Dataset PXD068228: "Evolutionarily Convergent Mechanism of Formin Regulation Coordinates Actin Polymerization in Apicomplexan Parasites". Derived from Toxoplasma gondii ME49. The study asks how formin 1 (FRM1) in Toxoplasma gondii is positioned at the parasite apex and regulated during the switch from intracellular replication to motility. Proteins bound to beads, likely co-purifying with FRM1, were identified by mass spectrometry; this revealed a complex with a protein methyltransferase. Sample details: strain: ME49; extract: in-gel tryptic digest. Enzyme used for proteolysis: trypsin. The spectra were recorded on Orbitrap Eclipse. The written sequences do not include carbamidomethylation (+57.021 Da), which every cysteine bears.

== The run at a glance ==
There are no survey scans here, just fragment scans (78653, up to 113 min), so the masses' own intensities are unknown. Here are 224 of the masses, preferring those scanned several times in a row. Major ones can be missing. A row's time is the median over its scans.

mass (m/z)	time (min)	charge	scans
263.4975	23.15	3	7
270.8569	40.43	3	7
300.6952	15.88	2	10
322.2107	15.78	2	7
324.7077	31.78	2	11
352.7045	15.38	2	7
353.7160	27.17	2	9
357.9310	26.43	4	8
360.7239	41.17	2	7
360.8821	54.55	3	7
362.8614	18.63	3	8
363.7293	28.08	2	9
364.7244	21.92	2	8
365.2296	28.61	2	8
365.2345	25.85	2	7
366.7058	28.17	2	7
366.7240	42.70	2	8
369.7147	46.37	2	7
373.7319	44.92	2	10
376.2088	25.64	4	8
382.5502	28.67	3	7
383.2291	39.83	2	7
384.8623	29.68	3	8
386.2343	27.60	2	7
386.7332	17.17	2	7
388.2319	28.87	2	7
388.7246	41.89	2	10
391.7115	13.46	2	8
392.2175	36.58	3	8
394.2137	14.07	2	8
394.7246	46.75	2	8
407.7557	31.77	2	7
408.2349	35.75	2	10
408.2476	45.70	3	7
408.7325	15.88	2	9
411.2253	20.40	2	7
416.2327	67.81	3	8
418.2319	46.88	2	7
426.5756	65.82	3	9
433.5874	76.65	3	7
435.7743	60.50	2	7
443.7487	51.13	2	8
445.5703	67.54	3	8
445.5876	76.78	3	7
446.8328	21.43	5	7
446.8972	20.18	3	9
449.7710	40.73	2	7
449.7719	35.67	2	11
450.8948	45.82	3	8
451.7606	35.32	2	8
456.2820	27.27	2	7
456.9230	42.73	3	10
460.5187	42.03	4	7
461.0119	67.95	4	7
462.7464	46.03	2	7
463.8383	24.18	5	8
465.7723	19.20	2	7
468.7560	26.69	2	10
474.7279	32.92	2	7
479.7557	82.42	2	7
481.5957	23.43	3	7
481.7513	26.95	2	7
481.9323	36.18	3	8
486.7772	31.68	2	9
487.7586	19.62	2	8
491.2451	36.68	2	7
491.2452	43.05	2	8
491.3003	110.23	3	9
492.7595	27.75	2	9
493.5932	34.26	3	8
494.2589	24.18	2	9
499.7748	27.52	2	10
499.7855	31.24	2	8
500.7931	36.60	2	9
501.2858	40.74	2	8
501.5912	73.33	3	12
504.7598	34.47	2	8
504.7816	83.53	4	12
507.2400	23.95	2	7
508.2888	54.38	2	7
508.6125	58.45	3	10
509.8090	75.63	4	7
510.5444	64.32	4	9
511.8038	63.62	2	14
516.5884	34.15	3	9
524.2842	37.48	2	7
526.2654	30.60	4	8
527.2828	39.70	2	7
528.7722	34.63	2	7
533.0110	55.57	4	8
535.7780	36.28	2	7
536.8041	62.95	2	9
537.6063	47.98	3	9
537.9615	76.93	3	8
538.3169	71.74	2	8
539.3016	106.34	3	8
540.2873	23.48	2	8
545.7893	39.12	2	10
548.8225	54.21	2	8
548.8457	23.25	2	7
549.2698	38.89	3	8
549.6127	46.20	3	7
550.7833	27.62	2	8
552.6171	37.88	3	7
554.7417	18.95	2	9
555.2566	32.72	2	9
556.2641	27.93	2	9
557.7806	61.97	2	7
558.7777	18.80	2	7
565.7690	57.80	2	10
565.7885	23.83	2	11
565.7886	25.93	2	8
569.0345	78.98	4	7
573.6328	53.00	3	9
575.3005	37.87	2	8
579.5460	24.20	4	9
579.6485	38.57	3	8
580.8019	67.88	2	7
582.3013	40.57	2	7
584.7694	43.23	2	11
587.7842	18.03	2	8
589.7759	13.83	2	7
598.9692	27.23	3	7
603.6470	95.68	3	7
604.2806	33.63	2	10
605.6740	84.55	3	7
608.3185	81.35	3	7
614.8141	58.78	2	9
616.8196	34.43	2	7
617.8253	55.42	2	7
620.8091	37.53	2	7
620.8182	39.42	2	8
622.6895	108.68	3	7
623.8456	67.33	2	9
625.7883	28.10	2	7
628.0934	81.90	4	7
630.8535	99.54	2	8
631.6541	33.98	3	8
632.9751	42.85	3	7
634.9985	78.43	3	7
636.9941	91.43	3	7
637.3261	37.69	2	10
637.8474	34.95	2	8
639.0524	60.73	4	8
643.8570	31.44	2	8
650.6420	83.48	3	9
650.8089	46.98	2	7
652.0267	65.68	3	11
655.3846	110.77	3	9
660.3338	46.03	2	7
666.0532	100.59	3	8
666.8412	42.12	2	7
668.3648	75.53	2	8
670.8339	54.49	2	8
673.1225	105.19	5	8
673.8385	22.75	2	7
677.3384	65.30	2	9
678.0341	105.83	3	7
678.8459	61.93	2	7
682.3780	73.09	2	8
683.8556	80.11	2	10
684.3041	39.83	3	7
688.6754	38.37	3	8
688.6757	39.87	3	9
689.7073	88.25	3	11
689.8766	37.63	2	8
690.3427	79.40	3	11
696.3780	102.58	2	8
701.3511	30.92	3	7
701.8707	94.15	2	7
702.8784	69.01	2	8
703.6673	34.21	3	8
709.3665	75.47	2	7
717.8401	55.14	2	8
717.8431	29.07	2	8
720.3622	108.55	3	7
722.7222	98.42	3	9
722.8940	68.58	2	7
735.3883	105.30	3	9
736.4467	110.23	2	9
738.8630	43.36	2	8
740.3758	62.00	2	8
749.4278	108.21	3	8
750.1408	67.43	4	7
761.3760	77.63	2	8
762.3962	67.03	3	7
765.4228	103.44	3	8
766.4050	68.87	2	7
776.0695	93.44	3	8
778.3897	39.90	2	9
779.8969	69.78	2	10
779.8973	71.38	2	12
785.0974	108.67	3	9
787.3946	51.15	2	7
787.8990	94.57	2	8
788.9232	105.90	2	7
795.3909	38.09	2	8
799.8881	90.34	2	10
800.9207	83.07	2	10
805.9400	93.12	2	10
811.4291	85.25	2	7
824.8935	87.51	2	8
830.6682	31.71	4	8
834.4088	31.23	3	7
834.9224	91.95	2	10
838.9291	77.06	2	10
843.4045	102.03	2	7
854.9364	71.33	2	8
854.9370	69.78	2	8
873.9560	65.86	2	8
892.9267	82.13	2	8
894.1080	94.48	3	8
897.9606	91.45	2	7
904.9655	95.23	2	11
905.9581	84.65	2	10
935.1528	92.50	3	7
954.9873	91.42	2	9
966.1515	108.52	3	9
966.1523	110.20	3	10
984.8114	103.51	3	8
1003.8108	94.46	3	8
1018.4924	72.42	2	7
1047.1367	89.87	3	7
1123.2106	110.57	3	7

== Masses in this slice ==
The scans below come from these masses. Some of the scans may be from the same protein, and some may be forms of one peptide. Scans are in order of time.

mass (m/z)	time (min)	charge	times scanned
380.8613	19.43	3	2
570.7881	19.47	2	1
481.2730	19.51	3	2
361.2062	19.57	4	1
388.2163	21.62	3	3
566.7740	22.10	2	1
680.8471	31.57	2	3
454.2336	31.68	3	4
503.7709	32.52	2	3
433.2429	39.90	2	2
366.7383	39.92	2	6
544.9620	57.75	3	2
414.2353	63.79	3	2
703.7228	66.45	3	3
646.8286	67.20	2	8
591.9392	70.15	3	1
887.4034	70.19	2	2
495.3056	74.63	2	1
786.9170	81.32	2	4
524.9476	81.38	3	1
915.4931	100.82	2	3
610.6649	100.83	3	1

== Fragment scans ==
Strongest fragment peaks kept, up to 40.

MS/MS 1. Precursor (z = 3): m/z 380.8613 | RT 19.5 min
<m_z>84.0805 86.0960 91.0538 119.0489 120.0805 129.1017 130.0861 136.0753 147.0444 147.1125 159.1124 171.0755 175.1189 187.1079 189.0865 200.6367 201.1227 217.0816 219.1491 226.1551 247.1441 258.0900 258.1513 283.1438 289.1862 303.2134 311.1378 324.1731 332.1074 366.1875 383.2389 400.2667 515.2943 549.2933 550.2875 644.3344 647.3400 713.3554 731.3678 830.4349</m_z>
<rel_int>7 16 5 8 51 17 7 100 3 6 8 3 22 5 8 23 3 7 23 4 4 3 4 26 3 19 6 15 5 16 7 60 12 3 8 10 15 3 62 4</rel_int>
Marked peaks: imm Y at 136.0753, y6 at 731.3678, y3 at 400.2667, imm F at 120.0805, a2 at 283.1438, y3++ at 200.6367, int(FV-CO) at 219.1491, y1 at 175.1189, y2 at 303.2134, y6++ at 366.1875, y4 at 515.2943, y5 at 644.3344, int(VS-CO) at 159.1124, int(SE-CO) at 189.0865, int(SE) at 217.0816, y3-NH3 at 383.2389, imm K-NH3 at 84.0805, b2 at 311.1378, int(VS) at 187.1079, int(SED) at 332.1074, int(FV) at 247.1441, y7 at 830.4349, int(PK) at 226.1551, y4++ at 258.1513, y6-H2O at 713.3554
Call: YFVSEDPKR (99%)
Protein: Uncharacterized protein (TGME49_297460, S8GJX1)

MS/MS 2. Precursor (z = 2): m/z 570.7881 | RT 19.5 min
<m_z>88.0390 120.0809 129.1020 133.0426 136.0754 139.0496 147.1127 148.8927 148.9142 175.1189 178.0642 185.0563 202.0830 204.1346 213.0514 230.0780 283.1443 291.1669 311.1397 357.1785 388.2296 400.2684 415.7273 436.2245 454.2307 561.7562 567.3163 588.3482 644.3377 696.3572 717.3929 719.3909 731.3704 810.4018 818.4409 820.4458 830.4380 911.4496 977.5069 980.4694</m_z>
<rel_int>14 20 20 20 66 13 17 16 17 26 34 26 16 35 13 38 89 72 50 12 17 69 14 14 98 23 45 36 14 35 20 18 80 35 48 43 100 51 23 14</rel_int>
The same neutral mass as scan 1, in a different charge state and at about the same time. Shared peaks include scan 1's b2, y1, y3, y5, y6 and y7.
Marked peaks: y7 at 830.4380, a2 at 283.1443, y6 at 731.3704, y3 at 400.2684, imm Y at 136.0754, b2 at 311.1397, y1 at 175.1189, y8 at 977.5069, imm F at 120.0809, y5 at 644.3377, y7++ at 415.7273, imm D at 88.0390
Call: YFVSEDPKR (99%)
Protein: Uncharacterized protein (TGME49_297460, S8GJX1)

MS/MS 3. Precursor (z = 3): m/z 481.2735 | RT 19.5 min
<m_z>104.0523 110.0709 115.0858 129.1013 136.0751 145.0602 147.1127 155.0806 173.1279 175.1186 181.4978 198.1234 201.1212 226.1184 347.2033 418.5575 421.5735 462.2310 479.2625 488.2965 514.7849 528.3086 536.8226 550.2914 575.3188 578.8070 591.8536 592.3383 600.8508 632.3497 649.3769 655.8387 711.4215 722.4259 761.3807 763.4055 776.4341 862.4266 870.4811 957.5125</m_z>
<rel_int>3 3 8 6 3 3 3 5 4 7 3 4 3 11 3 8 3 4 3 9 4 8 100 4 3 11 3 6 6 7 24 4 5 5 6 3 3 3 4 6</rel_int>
Marked peaks: y9++ at 536.8226, y11++ at 649.3769, int(PQ) at 226.1184, y8++ at 488.2965, y9-NH3++ at 528.3086, y1 at 175.1186, y10++ at 600.8508, y10-NH3++ at 592.3383, y6 at 722.4259, int(PQ-CO) at 198.1234, int(VT-CO) at 173.1279, b11-NH3++ at 575.3188, imm H at 110.0709, b2 at 145.0602, int(VT) at 201.1212
Call: GSPQPPRPHIVTR (99%)
Protein: Uncharacterized protein (TGME49_297460, S8GJX1)

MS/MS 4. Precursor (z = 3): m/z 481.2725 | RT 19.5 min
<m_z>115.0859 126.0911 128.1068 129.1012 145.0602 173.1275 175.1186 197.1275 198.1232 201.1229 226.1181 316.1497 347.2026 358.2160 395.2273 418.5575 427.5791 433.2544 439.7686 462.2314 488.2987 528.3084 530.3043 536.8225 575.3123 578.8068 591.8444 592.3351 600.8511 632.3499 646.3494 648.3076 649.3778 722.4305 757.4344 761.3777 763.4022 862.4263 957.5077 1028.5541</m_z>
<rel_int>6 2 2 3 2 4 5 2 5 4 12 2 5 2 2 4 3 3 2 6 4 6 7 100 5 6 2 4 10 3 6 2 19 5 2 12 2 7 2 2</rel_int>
Same precursor as scan 3 and at about the same time. Shared peaks include scan 3's b2, y1, y6, y8++, y9++, y10++ and y11++.
Marked peaks: y9++ at 536.8225, y11++ at 649.3778, int(PQ) at 226.1181, y10++ at 600.8511, y9-NH3++ at 528.3084, b11-NH3++ at 575.3123, y1 at 175.1186, int(PQ-CO) at 198.1232, y6 at 722.4305, y8++ at 488.2987, y10-NH3++ at 592.3351, int(VT-CO) at 173.1275, int(VT) at 201.1229, y11+++ at 433.2544, y7++ at 439.7686, b2 at 145.0602, y10-H2O++ at 591.8444
Call: GSPQPPRPHIVTR (99%)
Protein: Uncharacterized protein (TGME49_297460, S8GJX1)

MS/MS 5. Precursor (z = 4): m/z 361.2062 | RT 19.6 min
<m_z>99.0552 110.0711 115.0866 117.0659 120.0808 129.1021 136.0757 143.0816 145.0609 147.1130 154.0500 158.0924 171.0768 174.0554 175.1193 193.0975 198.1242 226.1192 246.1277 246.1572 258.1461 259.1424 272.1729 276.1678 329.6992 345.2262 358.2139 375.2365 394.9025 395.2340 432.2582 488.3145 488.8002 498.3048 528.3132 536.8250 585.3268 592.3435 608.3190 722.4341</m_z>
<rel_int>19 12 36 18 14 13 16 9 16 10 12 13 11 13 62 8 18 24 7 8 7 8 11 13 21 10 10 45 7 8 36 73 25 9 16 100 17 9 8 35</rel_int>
Same neutral mass as scan 4, at another charge and at about the same time. The peaks in common include scan 4's b2, y1, y6 and y9++.
Marked peaks: y9++ at 536.8250, y4 at 488.3145, y1 at 175.1193, y3 at 375.2365, y6 at 722.4341, int(PQ) at 226.1192, a2 at 117.0659, int(PQ-CO) at 198.1242, int(PPRPH) at 585.3268, y9-NH3++ at 528.3132, b2 at 145.0609, y1-NH3 at 158.0924, y2 at 276.1678, imm H at 110.0711, y9+++ at 358.2139, y10-NH3++ at 592.3435, y2-NH3 at 259.1424
Call: GSPQPPRPHIVTR (99%)
Protein: Uncharacterized protein (TGME49_297460, S8GJX1)

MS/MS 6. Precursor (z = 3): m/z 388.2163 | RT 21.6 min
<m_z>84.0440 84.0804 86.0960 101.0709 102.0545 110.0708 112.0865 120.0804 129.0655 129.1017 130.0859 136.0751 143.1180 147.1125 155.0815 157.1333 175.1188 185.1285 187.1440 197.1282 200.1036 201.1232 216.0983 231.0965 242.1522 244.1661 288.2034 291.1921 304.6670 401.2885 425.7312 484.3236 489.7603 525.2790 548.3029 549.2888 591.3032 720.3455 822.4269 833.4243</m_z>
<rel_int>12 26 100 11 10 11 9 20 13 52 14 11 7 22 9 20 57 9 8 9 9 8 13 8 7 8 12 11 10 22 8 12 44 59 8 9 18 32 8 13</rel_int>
Marked peaks: imm L/I at 86.0960, y9++ at 525.2790, y1 at 175.1188, y8++ at 489.7603, y5-NH3 at 720.3455, a2 at 157.1333, y4-NH3 at 591.3032, y6-NH3 at 833.4243, int(AG) at 129.0655, imm E-H2O at 84.0440, int(AG-CO) at 101.0709, imm Y at 136.0751, y4++ at 304.6670, imm E at 102.0545, imm R-NH3 at 112.0865, int(AGA) at 200.1036, b2 at 185.1285, y6++ at 425.7312, b3 at 242.1522
Call: IAGALENYRR (99%)
Protein: Uncharacterized protein (TGME49_297460, S8GJX1)

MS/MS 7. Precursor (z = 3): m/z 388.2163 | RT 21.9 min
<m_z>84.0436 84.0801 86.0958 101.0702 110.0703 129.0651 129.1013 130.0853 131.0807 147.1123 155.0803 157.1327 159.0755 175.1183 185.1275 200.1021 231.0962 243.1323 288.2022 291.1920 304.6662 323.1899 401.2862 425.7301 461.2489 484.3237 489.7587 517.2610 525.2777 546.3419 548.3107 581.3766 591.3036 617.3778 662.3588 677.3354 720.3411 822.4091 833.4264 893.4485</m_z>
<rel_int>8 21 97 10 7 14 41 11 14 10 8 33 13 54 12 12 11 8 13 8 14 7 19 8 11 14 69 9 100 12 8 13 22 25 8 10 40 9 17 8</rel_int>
The same precursor as scan 6 and at about the same time. Recurring here: that scan's b2, y1, y4++, y6++, y8++ and y9++.
Marked peaks: y9++ at 525.2777, imm L/I at 86.0958, y8++ at 489.7587, y1 at 175.1183, y5-NH3 at 720.3411, a2 at 157.1327, y4-NH3 at 591.3036, y6-NH3 at 833.4264, y4++ at 304.6662, int(AG) at 129.0651, b2 at 185.1275, int(AGA) at 200.1021, y7++ at 461.2489, int(AG-CO) at 101.0702, imm E-H2O at 84.0436, int(LE) at 243.1323, y6++ at 425.7301
Call: IAGALENYRR (99%)
Protein: Uncharacterized protein (TGME49_297460, S8GJX1)

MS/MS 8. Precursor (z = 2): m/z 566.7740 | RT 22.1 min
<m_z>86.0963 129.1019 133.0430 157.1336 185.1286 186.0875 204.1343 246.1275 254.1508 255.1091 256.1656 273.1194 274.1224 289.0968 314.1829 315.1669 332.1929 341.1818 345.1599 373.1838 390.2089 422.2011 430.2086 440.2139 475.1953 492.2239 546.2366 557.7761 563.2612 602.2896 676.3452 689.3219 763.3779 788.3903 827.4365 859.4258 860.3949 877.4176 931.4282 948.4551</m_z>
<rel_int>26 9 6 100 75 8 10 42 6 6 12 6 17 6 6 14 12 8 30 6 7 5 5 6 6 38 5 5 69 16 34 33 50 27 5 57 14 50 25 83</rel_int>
Marked peaks: y8 at 859.4258, a2 at 246.1275, y6 at 689.3219, b3 at 345.1599, y7 at 788.3903, imm L/I at 86.0963, b2 at 274.1224, y5 at 602.2896, y3 at 390.2089, a1 at 133.0430, y3-NH3 at 373.1838
Call: CLAVSPDNTR (99%)
Protein: Uncharacterized protein (TGME49_297460, S8GJX1)

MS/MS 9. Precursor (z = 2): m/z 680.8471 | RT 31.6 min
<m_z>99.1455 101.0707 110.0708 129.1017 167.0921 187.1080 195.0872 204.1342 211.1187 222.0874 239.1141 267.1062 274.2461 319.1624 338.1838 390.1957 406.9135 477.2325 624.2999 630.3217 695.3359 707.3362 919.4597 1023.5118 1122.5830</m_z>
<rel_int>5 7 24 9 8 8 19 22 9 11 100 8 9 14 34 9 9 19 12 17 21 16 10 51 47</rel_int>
Marked peaks: b2 at 239.1141, y10 at 1023.5118, y11 at 1122.5830, b3 at 338.1838, imm H at 110.0708, y2 at 204.1342, y7 at 695.3359, y5 at 477.2325, y12++ at 630.3217, y3 at 319.1624, y6 at 624.2999, y9-NH3 at 919.4597, y1-H2O at 129.1017, a2 at 211.1187, y4 at 390.1957, y2-NH3 at 187.1080, imm Q at 101.0707
Call: THVSQLAFSADGK (99%)
Protein: Uncharacterized protein (TGME49_297460, S8GJX1)

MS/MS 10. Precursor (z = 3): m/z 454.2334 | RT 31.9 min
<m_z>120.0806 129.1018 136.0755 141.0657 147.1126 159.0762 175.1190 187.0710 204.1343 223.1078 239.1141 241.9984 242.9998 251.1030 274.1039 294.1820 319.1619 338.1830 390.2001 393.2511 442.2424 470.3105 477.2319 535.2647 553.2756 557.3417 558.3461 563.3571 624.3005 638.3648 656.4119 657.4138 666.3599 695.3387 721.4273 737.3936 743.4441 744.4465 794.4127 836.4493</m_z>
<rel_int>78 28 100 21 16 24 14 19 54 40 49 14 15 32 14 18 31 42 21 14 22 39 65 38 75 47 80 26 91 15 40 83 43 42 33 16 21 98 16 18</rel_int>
Same neutral mass as scan 9, at another charge and at about the same time. The peaks in common include that scan's b2, b3, y2, y3, y4, y5, y6 and y7.
Marked peaks: y6 at 624.3005, imm F at 120.0806, b5 at 553.2756, y5 at 477.2319, y2 at 204.1343, b2 at 239.1141, b6 at 666.3599, b3 at 338.1830, y7 at 695.3387, b5-H2O at 535.2647, y3 at 319.1619, y1-H2O at 129.1018, int(SA) at 159.0762, y4 at 390.2001, int(SA-H2O) at 141.0657, int(AD) at 187.0710, y1 at 147.1126, b7 at 737.3936, a6 at 638.3648, int(SAD) at 274.1039
Call: THVSQLAFSADGK (99%)
Protein: Uncharacterized protein (TGME49_297460, S8GJX1)
Another precursor seems to contribute: YSVSPVVR/2 at m/z 453.76, with y1 at 175.1190, b2 at 251.1030, y4 at 470.3105, y5 at 557.3417, y6 at 656.4119, y7 at 743.4441

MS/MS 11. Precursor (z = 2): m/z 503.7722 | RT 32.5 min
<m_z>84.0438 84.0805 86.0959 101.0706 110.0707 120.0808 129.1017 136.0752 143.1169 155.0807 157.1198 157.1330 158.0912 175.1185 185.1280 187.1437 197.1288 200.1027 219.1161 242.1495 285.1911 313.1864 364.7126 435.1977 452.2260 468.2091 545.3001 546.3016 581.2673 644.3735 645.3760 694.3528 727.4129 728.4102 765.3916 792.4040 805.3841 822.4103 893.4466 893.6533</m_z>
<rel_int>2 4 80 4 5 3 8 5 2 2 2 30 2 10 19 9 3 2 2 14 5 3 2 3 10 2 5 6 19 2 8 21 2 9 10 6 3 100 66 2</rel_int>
Against scan 6, the neutral mass is about 156.10 Da lighter. Recurring here: that scan's b2, b3 and y1.
Marked peaks: y7 at 822.4103, imm L/I at 86.0959, y8 at 893.4466, a2 at 157.1330, y5 at 694.3528, y4 at 581.2673, b2 at 185.1280, b3 at 242.1495, y6 at 765.3916, y3 at 452.2260, y1 at 175.1185, imm Y at 136.0752, a4 at 285.1911, b4 at 313.1864, y3-NH3 at 435.1977, y7-NH3 at 805.3841, int(AGA) at 200.1027, imm E-H2O at 84.0438, y1-NH3 at 158.0912
Call: IAGALENYR (99%)
Protein: Uncharacterized protein (TGME49_297460, S8GJX1)

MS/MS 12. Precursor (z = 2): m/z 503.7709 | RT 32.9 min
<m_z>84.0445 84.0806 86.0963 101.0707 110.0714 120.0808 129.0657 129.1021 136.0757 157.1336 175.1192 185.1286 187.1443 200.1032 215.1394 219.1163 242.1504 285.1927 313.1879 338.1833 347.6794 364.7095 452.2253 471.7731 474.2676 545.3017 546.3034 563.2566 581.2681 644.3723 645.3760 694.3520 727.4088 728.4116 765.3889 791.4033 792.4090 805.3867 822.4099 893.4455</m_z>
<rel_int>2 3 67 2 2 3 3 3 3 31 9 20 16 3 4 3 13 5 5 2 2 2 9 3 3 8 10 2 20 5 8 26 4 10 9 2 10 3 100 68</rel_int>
The same precursor as scan 11 and at about the same time. The peaks in common include scan 11's b4, y1, y3, y4, y5, y6, y7 and y8.
Marked peaks: y7 at 822.4099, y8 at 893.4455, imm L/I at 86.0963, a2 at 157.1336, y5 at 694.3520, b2 at 185.1286, y4 at 581.2681, b3 at 242.1504, y6 at 765.3889, y1 at 175.1192, y3 at 452.2253, b4 at 313.1879, a4 at 285.1927, imm Y at 136.0757, int(AGA) at 200.1032, int(AG) at 129.0657, y7-NH3 at 805.3867, int(AG-CO) at 101.0707, y5++ at 347.6794, y2 at 338.1833, y4-H2O at 563.2566, imm E-H2O at 84.0445
Call: IAGALENYR (99%)
Protein: Uncharacterized protein (TGME49_297460, S8GJX1)
Another precursor seems to contribute: TLM(+15.99)VAAVER/2 at m/z 503.27, with b2 at 215.1394, y4 at 474.2676, y5 at 545.3017, y6 at 644.3723, y7 at 791.4033

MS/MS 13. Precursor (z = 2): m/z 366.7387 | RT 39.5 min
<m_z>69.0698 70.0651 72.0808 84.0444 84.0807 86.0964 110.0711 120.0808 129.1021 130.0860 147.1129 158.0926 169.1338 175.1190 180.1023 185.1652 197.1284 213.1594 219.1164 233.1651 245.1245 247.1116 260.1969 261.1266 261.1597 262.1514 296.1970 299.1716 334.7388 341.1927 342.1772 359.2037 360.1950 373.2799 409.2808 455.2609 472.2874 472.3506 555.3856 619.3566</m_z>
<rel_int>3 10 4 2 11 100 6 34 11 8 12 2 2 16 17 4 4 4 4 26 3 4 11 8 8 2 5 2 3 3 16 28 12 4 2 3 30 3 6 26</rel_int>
Marked peaks: -
Call: not identified

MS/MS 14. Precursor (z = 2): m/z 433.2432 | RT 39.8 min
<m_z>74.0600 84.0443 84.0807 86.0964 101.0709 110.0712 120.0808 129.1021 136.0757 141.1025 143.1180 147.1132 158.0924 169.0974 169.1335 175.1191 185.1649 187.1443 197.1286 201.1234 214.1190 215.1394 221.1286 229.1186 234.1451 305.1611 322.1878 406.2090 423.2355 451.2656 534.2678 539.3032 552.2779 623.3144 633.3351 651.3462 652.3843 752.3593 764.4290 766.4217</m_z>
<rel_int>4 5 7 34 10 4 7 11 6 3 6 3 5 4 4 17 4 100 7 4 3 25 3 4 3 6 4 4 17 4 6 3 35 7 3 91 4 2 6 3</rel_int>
Marked peaks: a2 at 187.1443, y5 at 651.3462, y4 at 552.2779, imm L/I at 86.0964, b2 at 215.1394, y1 at 175.1191, y3 at 423.2355, imm F at 120.0808, b2-H2O at 197.1286, y4-H2O at 534.2678, y6 at 764.4290, y2-NH3 at 305.1611, y1-NH3 at 158.0924, imm E-H2O at 84.0443, y3-NH3 at 406.2090, int(VE-CO) at 201.1234, y2 at 322.1878, a1 at 74.0600, int(VE) at 229.1186, y5-H2O at 633.3351
Call: TLVETFR (99%)
Protein: Uncharacterized protein (TGME49_297460, S8GJX1)

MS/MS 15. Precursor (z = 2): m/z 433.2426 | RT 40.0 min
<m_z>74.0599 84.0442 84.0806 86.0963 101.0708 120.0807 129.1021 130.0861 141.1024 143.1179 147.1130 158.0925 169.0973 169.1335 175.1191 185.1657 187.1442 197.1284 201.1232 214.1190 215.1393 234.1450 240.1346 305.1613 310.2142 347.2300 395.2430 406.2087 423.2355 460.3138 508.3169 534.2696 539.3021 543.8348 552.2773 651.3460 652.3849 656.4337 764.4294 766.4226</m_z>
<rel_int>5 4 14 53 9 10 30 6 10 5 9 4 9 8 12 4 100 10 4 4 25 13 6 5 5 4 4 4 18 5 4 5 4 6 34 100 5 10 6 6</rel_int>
The same precursor as scan 14 and at about the same time. Shared peaks include scan 14's b2, y1, y3, y4, y5 and y6.
Marked peaks: y5 at 651.3460, a2 at 187.1442, imm L/I at 86.0963, y4 at 552.2773, b2 at 215.1393, y3 at 423.2355, y1 at 175.1191, imm F at 120.0807, b2-H2O at 197.1284, y6 at 764.4294, a1 at 74.0599, y4-H2O at 534.2696, y2-NH3 at 305.1613, y1-NH3 at 158.0925, imm E-H2O at 84.0442, y3-NH3 at 406.2087
Call: TLVETFR (99%)
Protein: Uncharacterized protein (TGME49_297460, S8GJX1)

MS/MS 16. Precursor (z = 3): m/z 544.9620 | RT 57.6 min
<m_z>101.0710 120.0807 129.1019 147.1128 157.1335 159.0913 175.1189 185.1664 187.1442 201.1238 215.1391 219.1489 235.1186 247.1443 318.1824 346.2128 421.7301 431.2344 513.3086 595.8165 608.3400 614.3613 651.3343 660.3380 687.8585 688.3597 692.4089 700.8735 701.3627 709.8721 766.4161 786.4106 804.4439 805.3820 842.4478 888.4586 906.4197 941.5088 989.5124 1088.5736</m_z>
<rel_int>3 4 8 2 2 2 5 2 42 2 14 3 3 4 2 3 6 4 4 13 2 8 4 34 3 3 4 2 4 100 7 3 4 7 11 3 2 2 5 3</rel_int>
Marked peaks: y12++ at 709.8721, a2 at 187.1442, y11++ at 660.3380, b2 at 215.1391, y10++ at 595.8165, y5 at 614.3613, y13++ at 766.4161, y1 at 175.1189, imm F at 120.0807, y12-NH3++ at 701.3627, y4 at 513.3086, y11-H2O++ at 651.3343, imm Q at 101.0710, y7 at 786.4106, y12-H2O++ at 700.8735
Call: TLVETFRGDTPLQR (99%)
Protein: Uncharacterized protein (TGME49_297460, S8GJX1)

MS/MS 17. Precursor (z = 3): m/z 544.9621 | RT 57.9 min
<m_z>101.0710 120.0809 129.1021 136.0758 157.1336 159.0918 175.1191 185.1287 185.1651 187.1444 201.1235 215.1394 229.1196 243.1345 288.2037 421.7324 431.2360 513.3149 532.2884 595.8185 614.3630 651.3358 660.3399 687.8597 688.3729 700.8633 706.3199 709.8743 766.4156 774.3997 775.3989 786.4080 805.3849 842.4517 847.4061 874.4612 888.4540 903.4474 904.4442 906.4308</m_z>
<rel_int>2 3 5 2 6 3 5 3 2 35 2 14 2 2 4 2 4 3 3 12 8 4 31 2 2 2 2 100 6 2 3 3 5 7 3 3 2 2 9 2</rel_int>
Same precursor as scan 16 and at about the same time. Recurring here: that scan's y1, y4, y5, y7, y10++, y11++, y12++ and y13++.
Marked peaks: y12++ at 709.8743, a2 at 187.1444, y11++ at 660.3399, b2 at 215.1394, y10++ at 595.8185, y5 at 614.3630, y13++ at 766.4156, y1 at 175.1191, y11-H2O++ at 651.3358, imm F at 120.0809, y4 at 513.3149, y7 at 786.4080, y12-H2O++ at 700.8633, imm Q at 101.0710, int(VE-CO) at 201.1235, int(VE) at 229.1196
Call: TLVETFRGDTPLQR (99%)
Protein: Uncharacterized protein (TGME49_297460, S8GJX1)

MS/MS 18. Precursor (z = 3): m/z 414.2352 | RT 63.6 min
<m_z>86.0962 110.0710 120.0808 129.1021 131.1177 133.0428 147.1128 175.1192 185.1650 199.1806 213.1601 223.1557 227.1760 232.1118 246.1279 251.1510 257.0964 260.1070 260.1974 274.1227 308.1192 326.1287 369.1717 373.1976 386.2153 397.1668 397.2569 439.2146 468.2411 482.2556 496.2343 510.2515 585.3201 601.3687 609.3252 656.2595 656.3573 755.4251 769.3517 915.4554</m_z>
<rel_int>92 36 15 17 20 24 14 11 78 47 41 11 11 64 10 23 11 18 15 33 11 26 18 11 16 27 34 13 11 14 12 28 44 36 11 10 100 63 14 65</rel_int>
Marked peaks: y6 at 656.3573, imm L/I at 86.0962, a2 at 185.1650, y8 at 915.4554, int(CV-CO) at 232.1118, y7 at 755.4251, int(LI-CO) at 199.1806, y5 at 585.3201, b2 at 213.1601, imm H at 110.0710, y3 at 397.2569, int(IC) at 274.1227, int(AGMH) at 397.1668, int(GMH) at 326.1287, imm C(cam) at 133.0428, int(HL) at 251.1510, int(CV) at 260.1070, y1-H2O at 129.1021, y2 at 260.1974, y1 at 147.1128, int(GMHL) at 439.2146, int(HL-CO) at 223.1557, int(LI) at 227.1760, int(IC-CO) at 246.1279
Call: VLICVAGMHLK (99%)
Protein: Uncharacterized protein (TGME49_297460, S8GJX1)

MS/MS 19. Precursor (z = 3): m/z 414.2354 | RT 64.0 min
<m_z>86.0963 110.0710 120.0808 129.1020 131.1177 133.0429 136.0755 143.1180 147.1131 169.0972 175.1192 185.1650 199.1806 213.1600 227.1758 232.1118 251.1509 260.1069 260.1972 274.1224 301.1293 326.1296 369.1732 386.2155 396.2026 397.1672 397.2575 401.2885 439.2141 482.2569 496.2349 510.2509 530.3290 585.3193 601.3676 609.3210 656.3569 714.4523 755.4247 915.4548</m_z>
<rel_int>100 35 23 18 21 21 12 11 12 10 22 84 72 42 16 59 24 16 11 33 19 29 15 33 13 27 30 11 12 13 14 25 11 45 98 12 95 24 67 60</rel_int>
The same precursor as scan 18 and at about the same time. The peaks in common include scan 18's b2, y1, y2, y3, y5, y6, y7 and y8.
Marked peaks: imm L/I at 86.0963, y6 at 656.3569, a2 at 185.1650, int(LI-CO) at 199.1806, y7 at 755.4247, y8 at 915.4548, int(CV-CO) at 232.1118, y5 at 585.3193, b2 at 213.1600, imm H at 110.0710, int(IC) at 274.1224, y3 at 397.2575, int(GMH) at 326.1296, int(AGMH) at 397.1672, int(HL) at 251.1509, imm C(cam) at 133.0429, y1-H2O at 129.1020, int(LI) at 227.1758, int(CV) at 260.1069, int(GMHL) at 439.2141, y1 at 147.1131, y2 at 260.1972
Call: VLICVAGMHLK (99%)
Protein: Uncharacterized protein (TGME49_297460, S8GJX1)

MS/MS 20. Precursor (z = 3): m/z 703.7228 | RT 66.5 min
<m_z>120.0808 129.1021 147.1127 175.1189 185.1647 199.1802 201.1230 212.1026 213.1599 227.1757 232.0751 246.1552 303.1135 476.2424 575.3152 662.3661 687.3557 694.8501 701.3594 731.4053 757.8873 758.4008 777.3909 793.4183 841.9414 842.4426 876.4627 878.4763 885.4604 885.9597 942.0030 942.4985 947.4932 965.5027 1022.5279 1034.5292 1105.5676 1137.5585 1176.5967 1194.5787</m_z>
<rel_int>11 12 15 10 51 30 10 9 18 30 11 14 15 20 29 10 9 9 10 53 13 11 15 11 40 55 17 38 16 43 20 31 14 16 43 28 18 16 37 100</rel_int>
Marked peaks: y17++ isotope at 842.4426, y17++ at 841.9414, y19++ isotope at 942.4985, b2 at 227.1757, a2 at 199.1802, y19++ at 942.0030, y4 at 476.2424, y18-H2O++ at 876.4627, y18++ at 885.4604, y1 at 147.1127, y15++ at 757.8873, y1-H2O at 129.1021, y16++ at 793.4183, y14++ at 701.3594, y2-NH3 at 201.1230
Call: LLLSPALSASGRPAVAEEEAK (90%)
Protein: Uncharacterized protein (TGME49_297460, S8GJX1)
Another precursor seems to contribute: ACAASAVDLLTCR/2 at m/z 704.34, with y1 at 175.1189, b2 at 232.0751, b3 at 303.1135, y5 at 662.3661, y9 at 1034.5292, y10 at 1105.5676

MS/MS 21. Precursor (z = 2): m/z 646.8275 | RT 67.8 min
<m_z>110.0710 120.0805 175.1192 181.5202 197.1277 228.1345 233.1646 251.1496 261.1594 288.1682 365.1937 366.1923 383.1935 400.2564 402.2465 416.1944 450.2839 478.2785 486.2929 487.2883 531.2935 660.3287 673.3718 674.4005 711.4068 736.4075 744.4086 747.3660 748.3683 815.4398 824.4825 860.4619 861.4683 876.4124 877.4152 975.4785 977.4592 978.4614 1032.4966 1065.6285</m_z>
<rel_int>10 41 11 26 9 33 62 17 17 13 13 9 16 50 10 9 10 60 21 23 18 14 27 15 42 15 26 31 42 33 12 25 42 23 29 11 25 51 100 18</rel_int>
Marked peaks: y10 at 1032.4966, a2 at 233.1646, y4 at 400.2564, imm F at 120.0805, y8 at 815.4398, y6 at 673.3718, y7 at 744.4086, y5 at 487.2883, b2 at 261.1594, y9 at 975.4785, int(AAWS) at 416.1944
Call: FLGCAAWSPGVK (99%)
Protein: Uncharacterized protein (TGME49_297460, S8GJX1)
Another precursor seems to contribute: HLNIPVADVTESEELNR/3 at m/z 646.00, with y1 at 175.1192, b2 at 251.1496, b3 at 365.1937, y3 at 402.2465, b4 at 478.2785, y4 at 531.2935, y5 at 660.3287, b6 at 674.4005, y6 at 747.3660, b8 at 860.4619, y7 at 876.4124, y8 at 977.4592

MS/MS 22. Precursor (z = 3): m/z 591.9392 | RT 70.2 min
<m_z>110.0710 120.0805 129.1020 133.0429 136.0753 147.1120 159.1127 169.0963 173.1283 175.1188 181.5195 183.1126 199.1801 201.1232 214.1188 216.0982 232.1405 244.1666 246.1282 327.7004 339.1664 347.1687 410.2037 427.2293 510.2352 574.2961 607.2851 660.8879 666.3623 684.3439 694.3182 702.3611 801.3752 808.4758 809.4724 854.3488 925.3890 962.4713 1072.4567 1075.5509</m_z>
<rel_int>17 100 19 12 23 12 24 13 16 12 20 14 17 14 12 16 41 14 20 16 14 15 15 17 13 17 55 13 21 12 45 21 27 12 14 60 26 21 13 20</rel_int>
Marked peaks: imm F at 120.0805, y7 at 854.3488, y5 at 607.2851, y6 at 694.3182, y2 at 232.1405, y8 at 925.3890, imm Y at 136.0753, b6 at 702.3611, b5 at 574.2961, b4 at 427.2293, b4-NH3 at 410.2037, y3 at 347.1687, b3-NH3 at 339.1664, y4 at 510.2352, y9 at 1072.4567, imm C(cam) at 133.0429, b6-H2O at 684.3439, y1 at 175.1188
Call: QVQAFQFACSPYDGR (99%)
Protein: Uncharacterized protein (TGME49_297460, S8GJX1)

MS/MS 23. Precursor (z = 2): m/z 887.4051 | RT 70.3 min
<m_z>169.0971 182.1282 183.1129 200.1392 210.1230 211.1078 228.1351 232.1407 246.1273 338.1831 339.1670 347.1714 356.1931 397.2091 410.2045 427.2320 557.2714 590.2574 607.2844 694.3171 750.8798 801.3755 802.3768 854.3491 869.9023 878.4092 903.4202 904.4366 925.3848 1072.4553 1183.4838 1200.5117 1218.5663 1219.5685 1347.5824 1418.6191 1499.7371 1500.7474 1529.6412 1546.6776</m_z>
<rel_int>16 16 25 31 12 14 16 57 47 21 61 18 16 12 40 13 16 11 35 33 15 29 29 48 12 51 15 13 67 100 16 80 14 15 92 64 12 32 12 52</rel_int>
Same neutral mass as scan 22, at another charge and at about the same time. Shared peaks include that scan's b4, y2, y3, y5, y6, y7, y8 and y9.
Marked peaks: y9 at 1072.4553, y11 at 1347.5824, y10 at 1200.5117, y8 at 925.3848, y12 at 1418.6191, b3-NH3 at 339.1670, y2 at 232.1407, y13 at 1546.6776, p-H2O++ at 878.4092, y7 at 854.3491, b4-NH3 at 410.2045, y5 at 607.2844, y6 at 694.3171, a2 at 200.1392, b3-H2O at 338.1831, y3 at 347.1714, b2 at 228.1351, y10-NH3 at 1183.4838, b3 at 356.1931, b5-NH3 at 557.2714, b2-NH3 at 211.1078, b4 at 427.2320, b2-H2O at 210.1230, y13-NH3 at 1529.6412, y5-NH3 at 590.2574
Call: QVQAFQFACSPYDGR (99%)
Protein: Uncharacterized protein (TGME49_297460, S8GJX1)

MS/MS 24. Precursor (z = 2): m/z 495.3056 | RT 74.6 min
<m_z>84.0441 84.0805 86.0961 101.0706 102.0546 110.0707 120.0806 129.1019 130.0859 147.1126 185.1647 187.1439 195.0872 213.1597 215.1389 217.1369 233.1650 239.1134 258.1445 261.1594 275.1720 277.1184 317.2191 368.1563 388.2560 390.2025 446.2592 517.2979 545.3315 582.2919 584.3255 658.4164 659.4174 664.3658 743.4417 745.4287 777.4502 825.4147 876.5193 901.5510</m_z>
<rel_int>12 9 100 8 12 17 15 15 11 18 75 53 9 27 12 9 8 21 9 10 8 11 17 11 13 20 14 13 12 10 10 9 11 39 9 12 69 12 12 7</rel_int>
Marked peaks: imm L/I at 86.0961, a2 at 185.1647, y6 at 777.4502, y5 at 664.3658, b2 at 213.1597, int(IFE) at 390.2025, y1 at 147.1126, y1-H2O at 129.1019, imm F at 120.0806, y3 at 388.2560, y4 at 517.2979, y7 at 876.5193, imm E-H2O at 84.0441, imm E at 102.0546, int(FE) at 277.1184, y1-NH3 at 130.0859, int(IF) at 261.1594, y2-NH3 at 258.1445, imm K-NH3 at 84.0805, y2 at 275.1720, imm Q at 101.0706, int(IF-CO) at 233.1650
Call: LVIFELQK (99%)
Protein: Uncharacterized protein (TGME49_297460, S8GJX1)
Another precursor seems to contribute: TLTHELELVEGLK/3 at m/z 494.61, with b2 at 215.1389, y3 at 317.2191, y4 at 446.2592, y5 at 545.3315, b5 at 582.2919, y6 at 658.4164

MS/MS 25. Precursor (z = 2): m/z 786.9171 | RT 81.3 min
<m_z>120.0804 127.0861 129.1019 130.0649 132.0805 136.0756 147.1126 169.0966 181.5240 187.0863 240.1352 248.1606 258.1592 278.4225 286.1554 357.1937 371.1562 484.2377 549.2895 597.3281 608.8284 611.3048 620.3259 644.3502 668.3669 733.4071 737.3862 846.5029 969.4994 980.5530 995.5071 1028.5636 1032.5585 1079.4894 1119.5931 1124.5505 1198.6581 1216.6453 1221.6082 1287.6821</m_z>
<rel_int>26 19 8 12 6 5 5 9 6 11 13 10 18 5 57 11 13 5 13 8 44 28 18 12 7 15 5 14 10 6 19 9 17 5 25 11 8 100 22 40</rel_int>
Marked peaks: y12 at 1216.6453, b2 at 286.1554, y12++ at 608.8284, y13 at 1287.6821, y11 at 1119.5931, a2 at 258.1592, y6 at 620.3259, y10 at 1032.5585, y7 at 733.4071, y8 at 846.5029, int(PSGE) at 371.1562, y5 at 549.2895, y13++ at 644.3502, b3 at 357.1937, y2 at 248.1606, int(AP) at 169.0966, y1-H2O at 129.1019, int(PSGELL) at 597.3281, int(PSGEL) at 484.2377, y1 at 147.1126, y14++ at 737.3862
Call: VWAPSGELLASVDTK (99%)
Protein: Uncharacterized protein (TGME49_297460, S8GJX1)

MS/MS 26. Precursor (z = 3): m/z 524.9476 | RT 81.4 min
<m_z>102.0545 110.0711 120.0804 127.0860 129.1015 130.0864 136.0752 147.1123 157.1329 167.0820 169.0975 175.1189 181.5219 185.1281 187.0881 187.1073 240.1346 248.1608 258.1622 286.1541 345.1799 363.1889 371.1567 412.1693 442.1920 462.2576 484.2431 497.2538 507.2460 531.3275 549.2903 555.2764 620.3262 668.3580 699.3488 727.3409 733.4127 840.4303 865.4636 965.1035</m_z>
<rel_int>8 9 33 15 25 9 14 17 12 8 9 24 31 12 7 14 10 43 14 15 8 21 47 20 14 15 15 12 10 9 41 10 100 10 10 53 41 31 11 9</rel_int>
Same neutral mass as scan 25, at another charge and at about the same time. The peaks in common include scan 25's b2, y1, y2, y5, y6 and y7.
Marked peaks: y6 at 620.3262, b7 at 727.3409, int(PSGE) at 371.1567, y2 at 248.1608, y5 at 549.2903, y7 at 733.4127, b8 at 840.4303, y1-H2O at 129.1015, y3 at 363.1889, y1 at 147.1123, int(PSGEL) at 484.2431, y4 at 462.2576, b2 at 286.1541, a2 at 258.1622, int(SV) at 187.1073, int(LA-CO) at 157.1329, int(LA) at 185.1281, a7 at 699.3488, int(AP) at 169.0975, y1-NH3 at 130.0864, y3-H2O at 345.1799, imm E at 102.0545
Call: VWAPSGELLASVDTK (99%)
Protein: Uncharacterized protein (TGME49_297460, S8GJX1)

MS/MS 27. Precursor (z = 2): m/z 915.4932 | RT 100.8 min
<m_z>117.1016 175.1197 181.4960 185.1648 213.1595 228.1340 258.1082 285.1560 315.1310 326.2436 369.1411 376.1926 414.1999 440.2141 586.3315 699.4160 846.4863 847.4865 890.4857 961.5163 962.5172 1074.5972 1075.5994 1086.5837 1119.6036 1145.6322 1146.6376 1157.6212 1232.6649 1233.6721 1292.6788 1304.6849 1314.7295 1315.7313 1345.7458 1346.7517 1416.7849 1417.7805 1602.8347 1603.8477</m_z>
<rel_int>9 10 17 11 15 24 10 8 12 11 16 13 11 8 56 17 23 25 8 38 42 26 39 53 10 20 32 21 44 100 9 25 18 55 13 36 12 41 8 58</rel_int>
Marked peaks: y6 at 586.3315, y12 at 1232.6649, y9 isotope at 962.5172, y9 at 961.5163, y10 at 1074.5972, b2 at 228.1340, y8 at 846.4863, y11 at 1145.6322, y7 at 699.4160, y13 at 1345.7458, y4 at 376.1926, y14 at 1416.7849, int(QGE) at 315.1310, b4 at 414.1999, int(GEA) at 258.1082, y1 at 175.1197, y16 at 1602.8347, b3 at 285.1560
Call: VQGEALSAIDFLPLSGGR (99%)
Protein: Uncharacterized protein (TGME49_297460, S8GJX1)

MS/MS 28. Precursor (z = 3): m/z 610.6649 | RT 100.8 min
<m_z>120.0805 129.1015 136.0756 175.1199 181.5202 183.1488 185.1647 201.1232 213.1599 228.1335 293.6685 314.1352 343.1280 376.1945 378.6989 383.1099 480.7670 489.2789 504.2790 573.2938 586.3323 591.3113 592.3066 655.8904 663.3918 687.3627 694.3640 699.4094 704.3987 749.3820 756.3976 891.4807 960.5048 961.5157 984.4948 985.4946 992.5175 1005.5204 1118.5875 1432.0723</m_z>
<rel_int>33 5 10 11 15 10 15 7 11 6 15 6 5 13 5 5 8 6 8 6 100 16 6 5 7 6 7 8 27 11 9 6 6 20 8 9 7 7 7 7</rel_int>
The same neutral mass as scan 27, in a different charge state and at about the same time. Recurring here: scan 27's b2, y1, y4, y6, y7 and y9.
Marked peaks: y6 at 586.3323, imm F at 120.0805, y9 at 961.5157, y6++ at 293.6685, y4 at 376.1945, y1 at 175.1199, b8 at 756.3976, b10 isotope at 985.4946, y7 at 699.4094, b10 at 984.4948, int(LS) at 201.1232, y5 at 489.2789, b2 at 228.1335
Call: VQGEALSAIDFLPLSGGR (99%)
Protein: Uncharacterized protein (TGME49_297460, S8GJX1)

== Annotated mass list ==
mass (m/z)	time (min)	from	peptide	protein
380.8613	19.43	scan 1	YFVSEDPKR	Uncharacterized protein (S8GJX1)
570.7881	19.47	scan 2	YFVSEDPKR	Uncharacterized protein (S8GJX1)
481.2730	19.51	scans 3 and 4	GSPQPPRPHIVTR	Uncharacterized protein (S8GJX1)
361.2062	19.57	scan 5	GSPQPPRPHIVTR	Uncharacterized protein (S8GJX1)
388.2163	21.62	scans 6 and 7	IAGALENYRR	Uncharacterized protein (S8GJX1)
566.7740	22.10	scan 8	CLAVSPDNTR	Uncharacterized protein (S8GJX1)
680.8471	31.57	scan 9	THVSQLAFSADGK	Uncharacterized protein (S8GJX1)
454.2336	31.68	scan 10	THVSQLAFSADGK	Uncharacterized protein (S8GJX1)
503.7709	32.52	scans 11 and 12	IAGALENYR	Uncharacterized protein (S8GJX1)
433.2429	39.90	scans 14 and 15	TLVETFR	Uncharacterized protein (S8GJX1)
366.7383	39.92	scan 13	not assigned	-
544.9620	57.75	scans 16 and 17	TLVETFRGDTPLQR	Uncharacterized protein (S8GJX1)
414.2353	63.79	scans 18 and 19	VLICVAGMHLK	Uncharacterized protein (S8GJX1)
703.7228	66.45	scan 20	LLLSPALSASGRPAVAEEEAK	Uncharacterized protein (S8GJX1)
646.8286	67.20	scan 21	FLGCAAWSPGVK	Uncharacterized protein (S8GJX1)
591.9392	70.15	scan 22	QVQAFQFACSPYDGR	Uncharacterized protein (S8GJX1)
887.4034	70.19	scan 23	QVQAFQFACSPYDGR	Uncharacterized protein (S8GJX1)
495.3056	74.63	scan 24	LVIFELQK	Uncharacterized protein (S8GJX1)
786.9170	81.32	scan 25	VWAPSGELLASVDTK	Uncharacterized protein (S8GJX1)
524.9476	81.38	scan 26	VWAPSGELLASVDTK	Uncharacterized protein (S8GJX1)
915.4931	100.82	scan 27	VQGEALSAIDFLPLSGGR	Uncharacterized protein (S8GJX1)
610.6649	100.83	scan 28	VQGEALSAIDFLPLSGGR	Uncharacterized protein (S8GJX1)

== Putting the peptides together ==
- Scans 1, 2, 3, 4, 5, 6, 7, 8, 9, 10, 11, 12, 14, 15, 16, 17, 18, 19, 20, 21, 22, 23, 24, 25, 26, 27 and 28: 15 peptides of Uncharacterized protein (TGME49_297460, S8GJX1). These scans cover residues 18-38, 132-162, 165-182, 190-203, 230-271, 299-308, 327-335 and 365-388 of its 442 residues.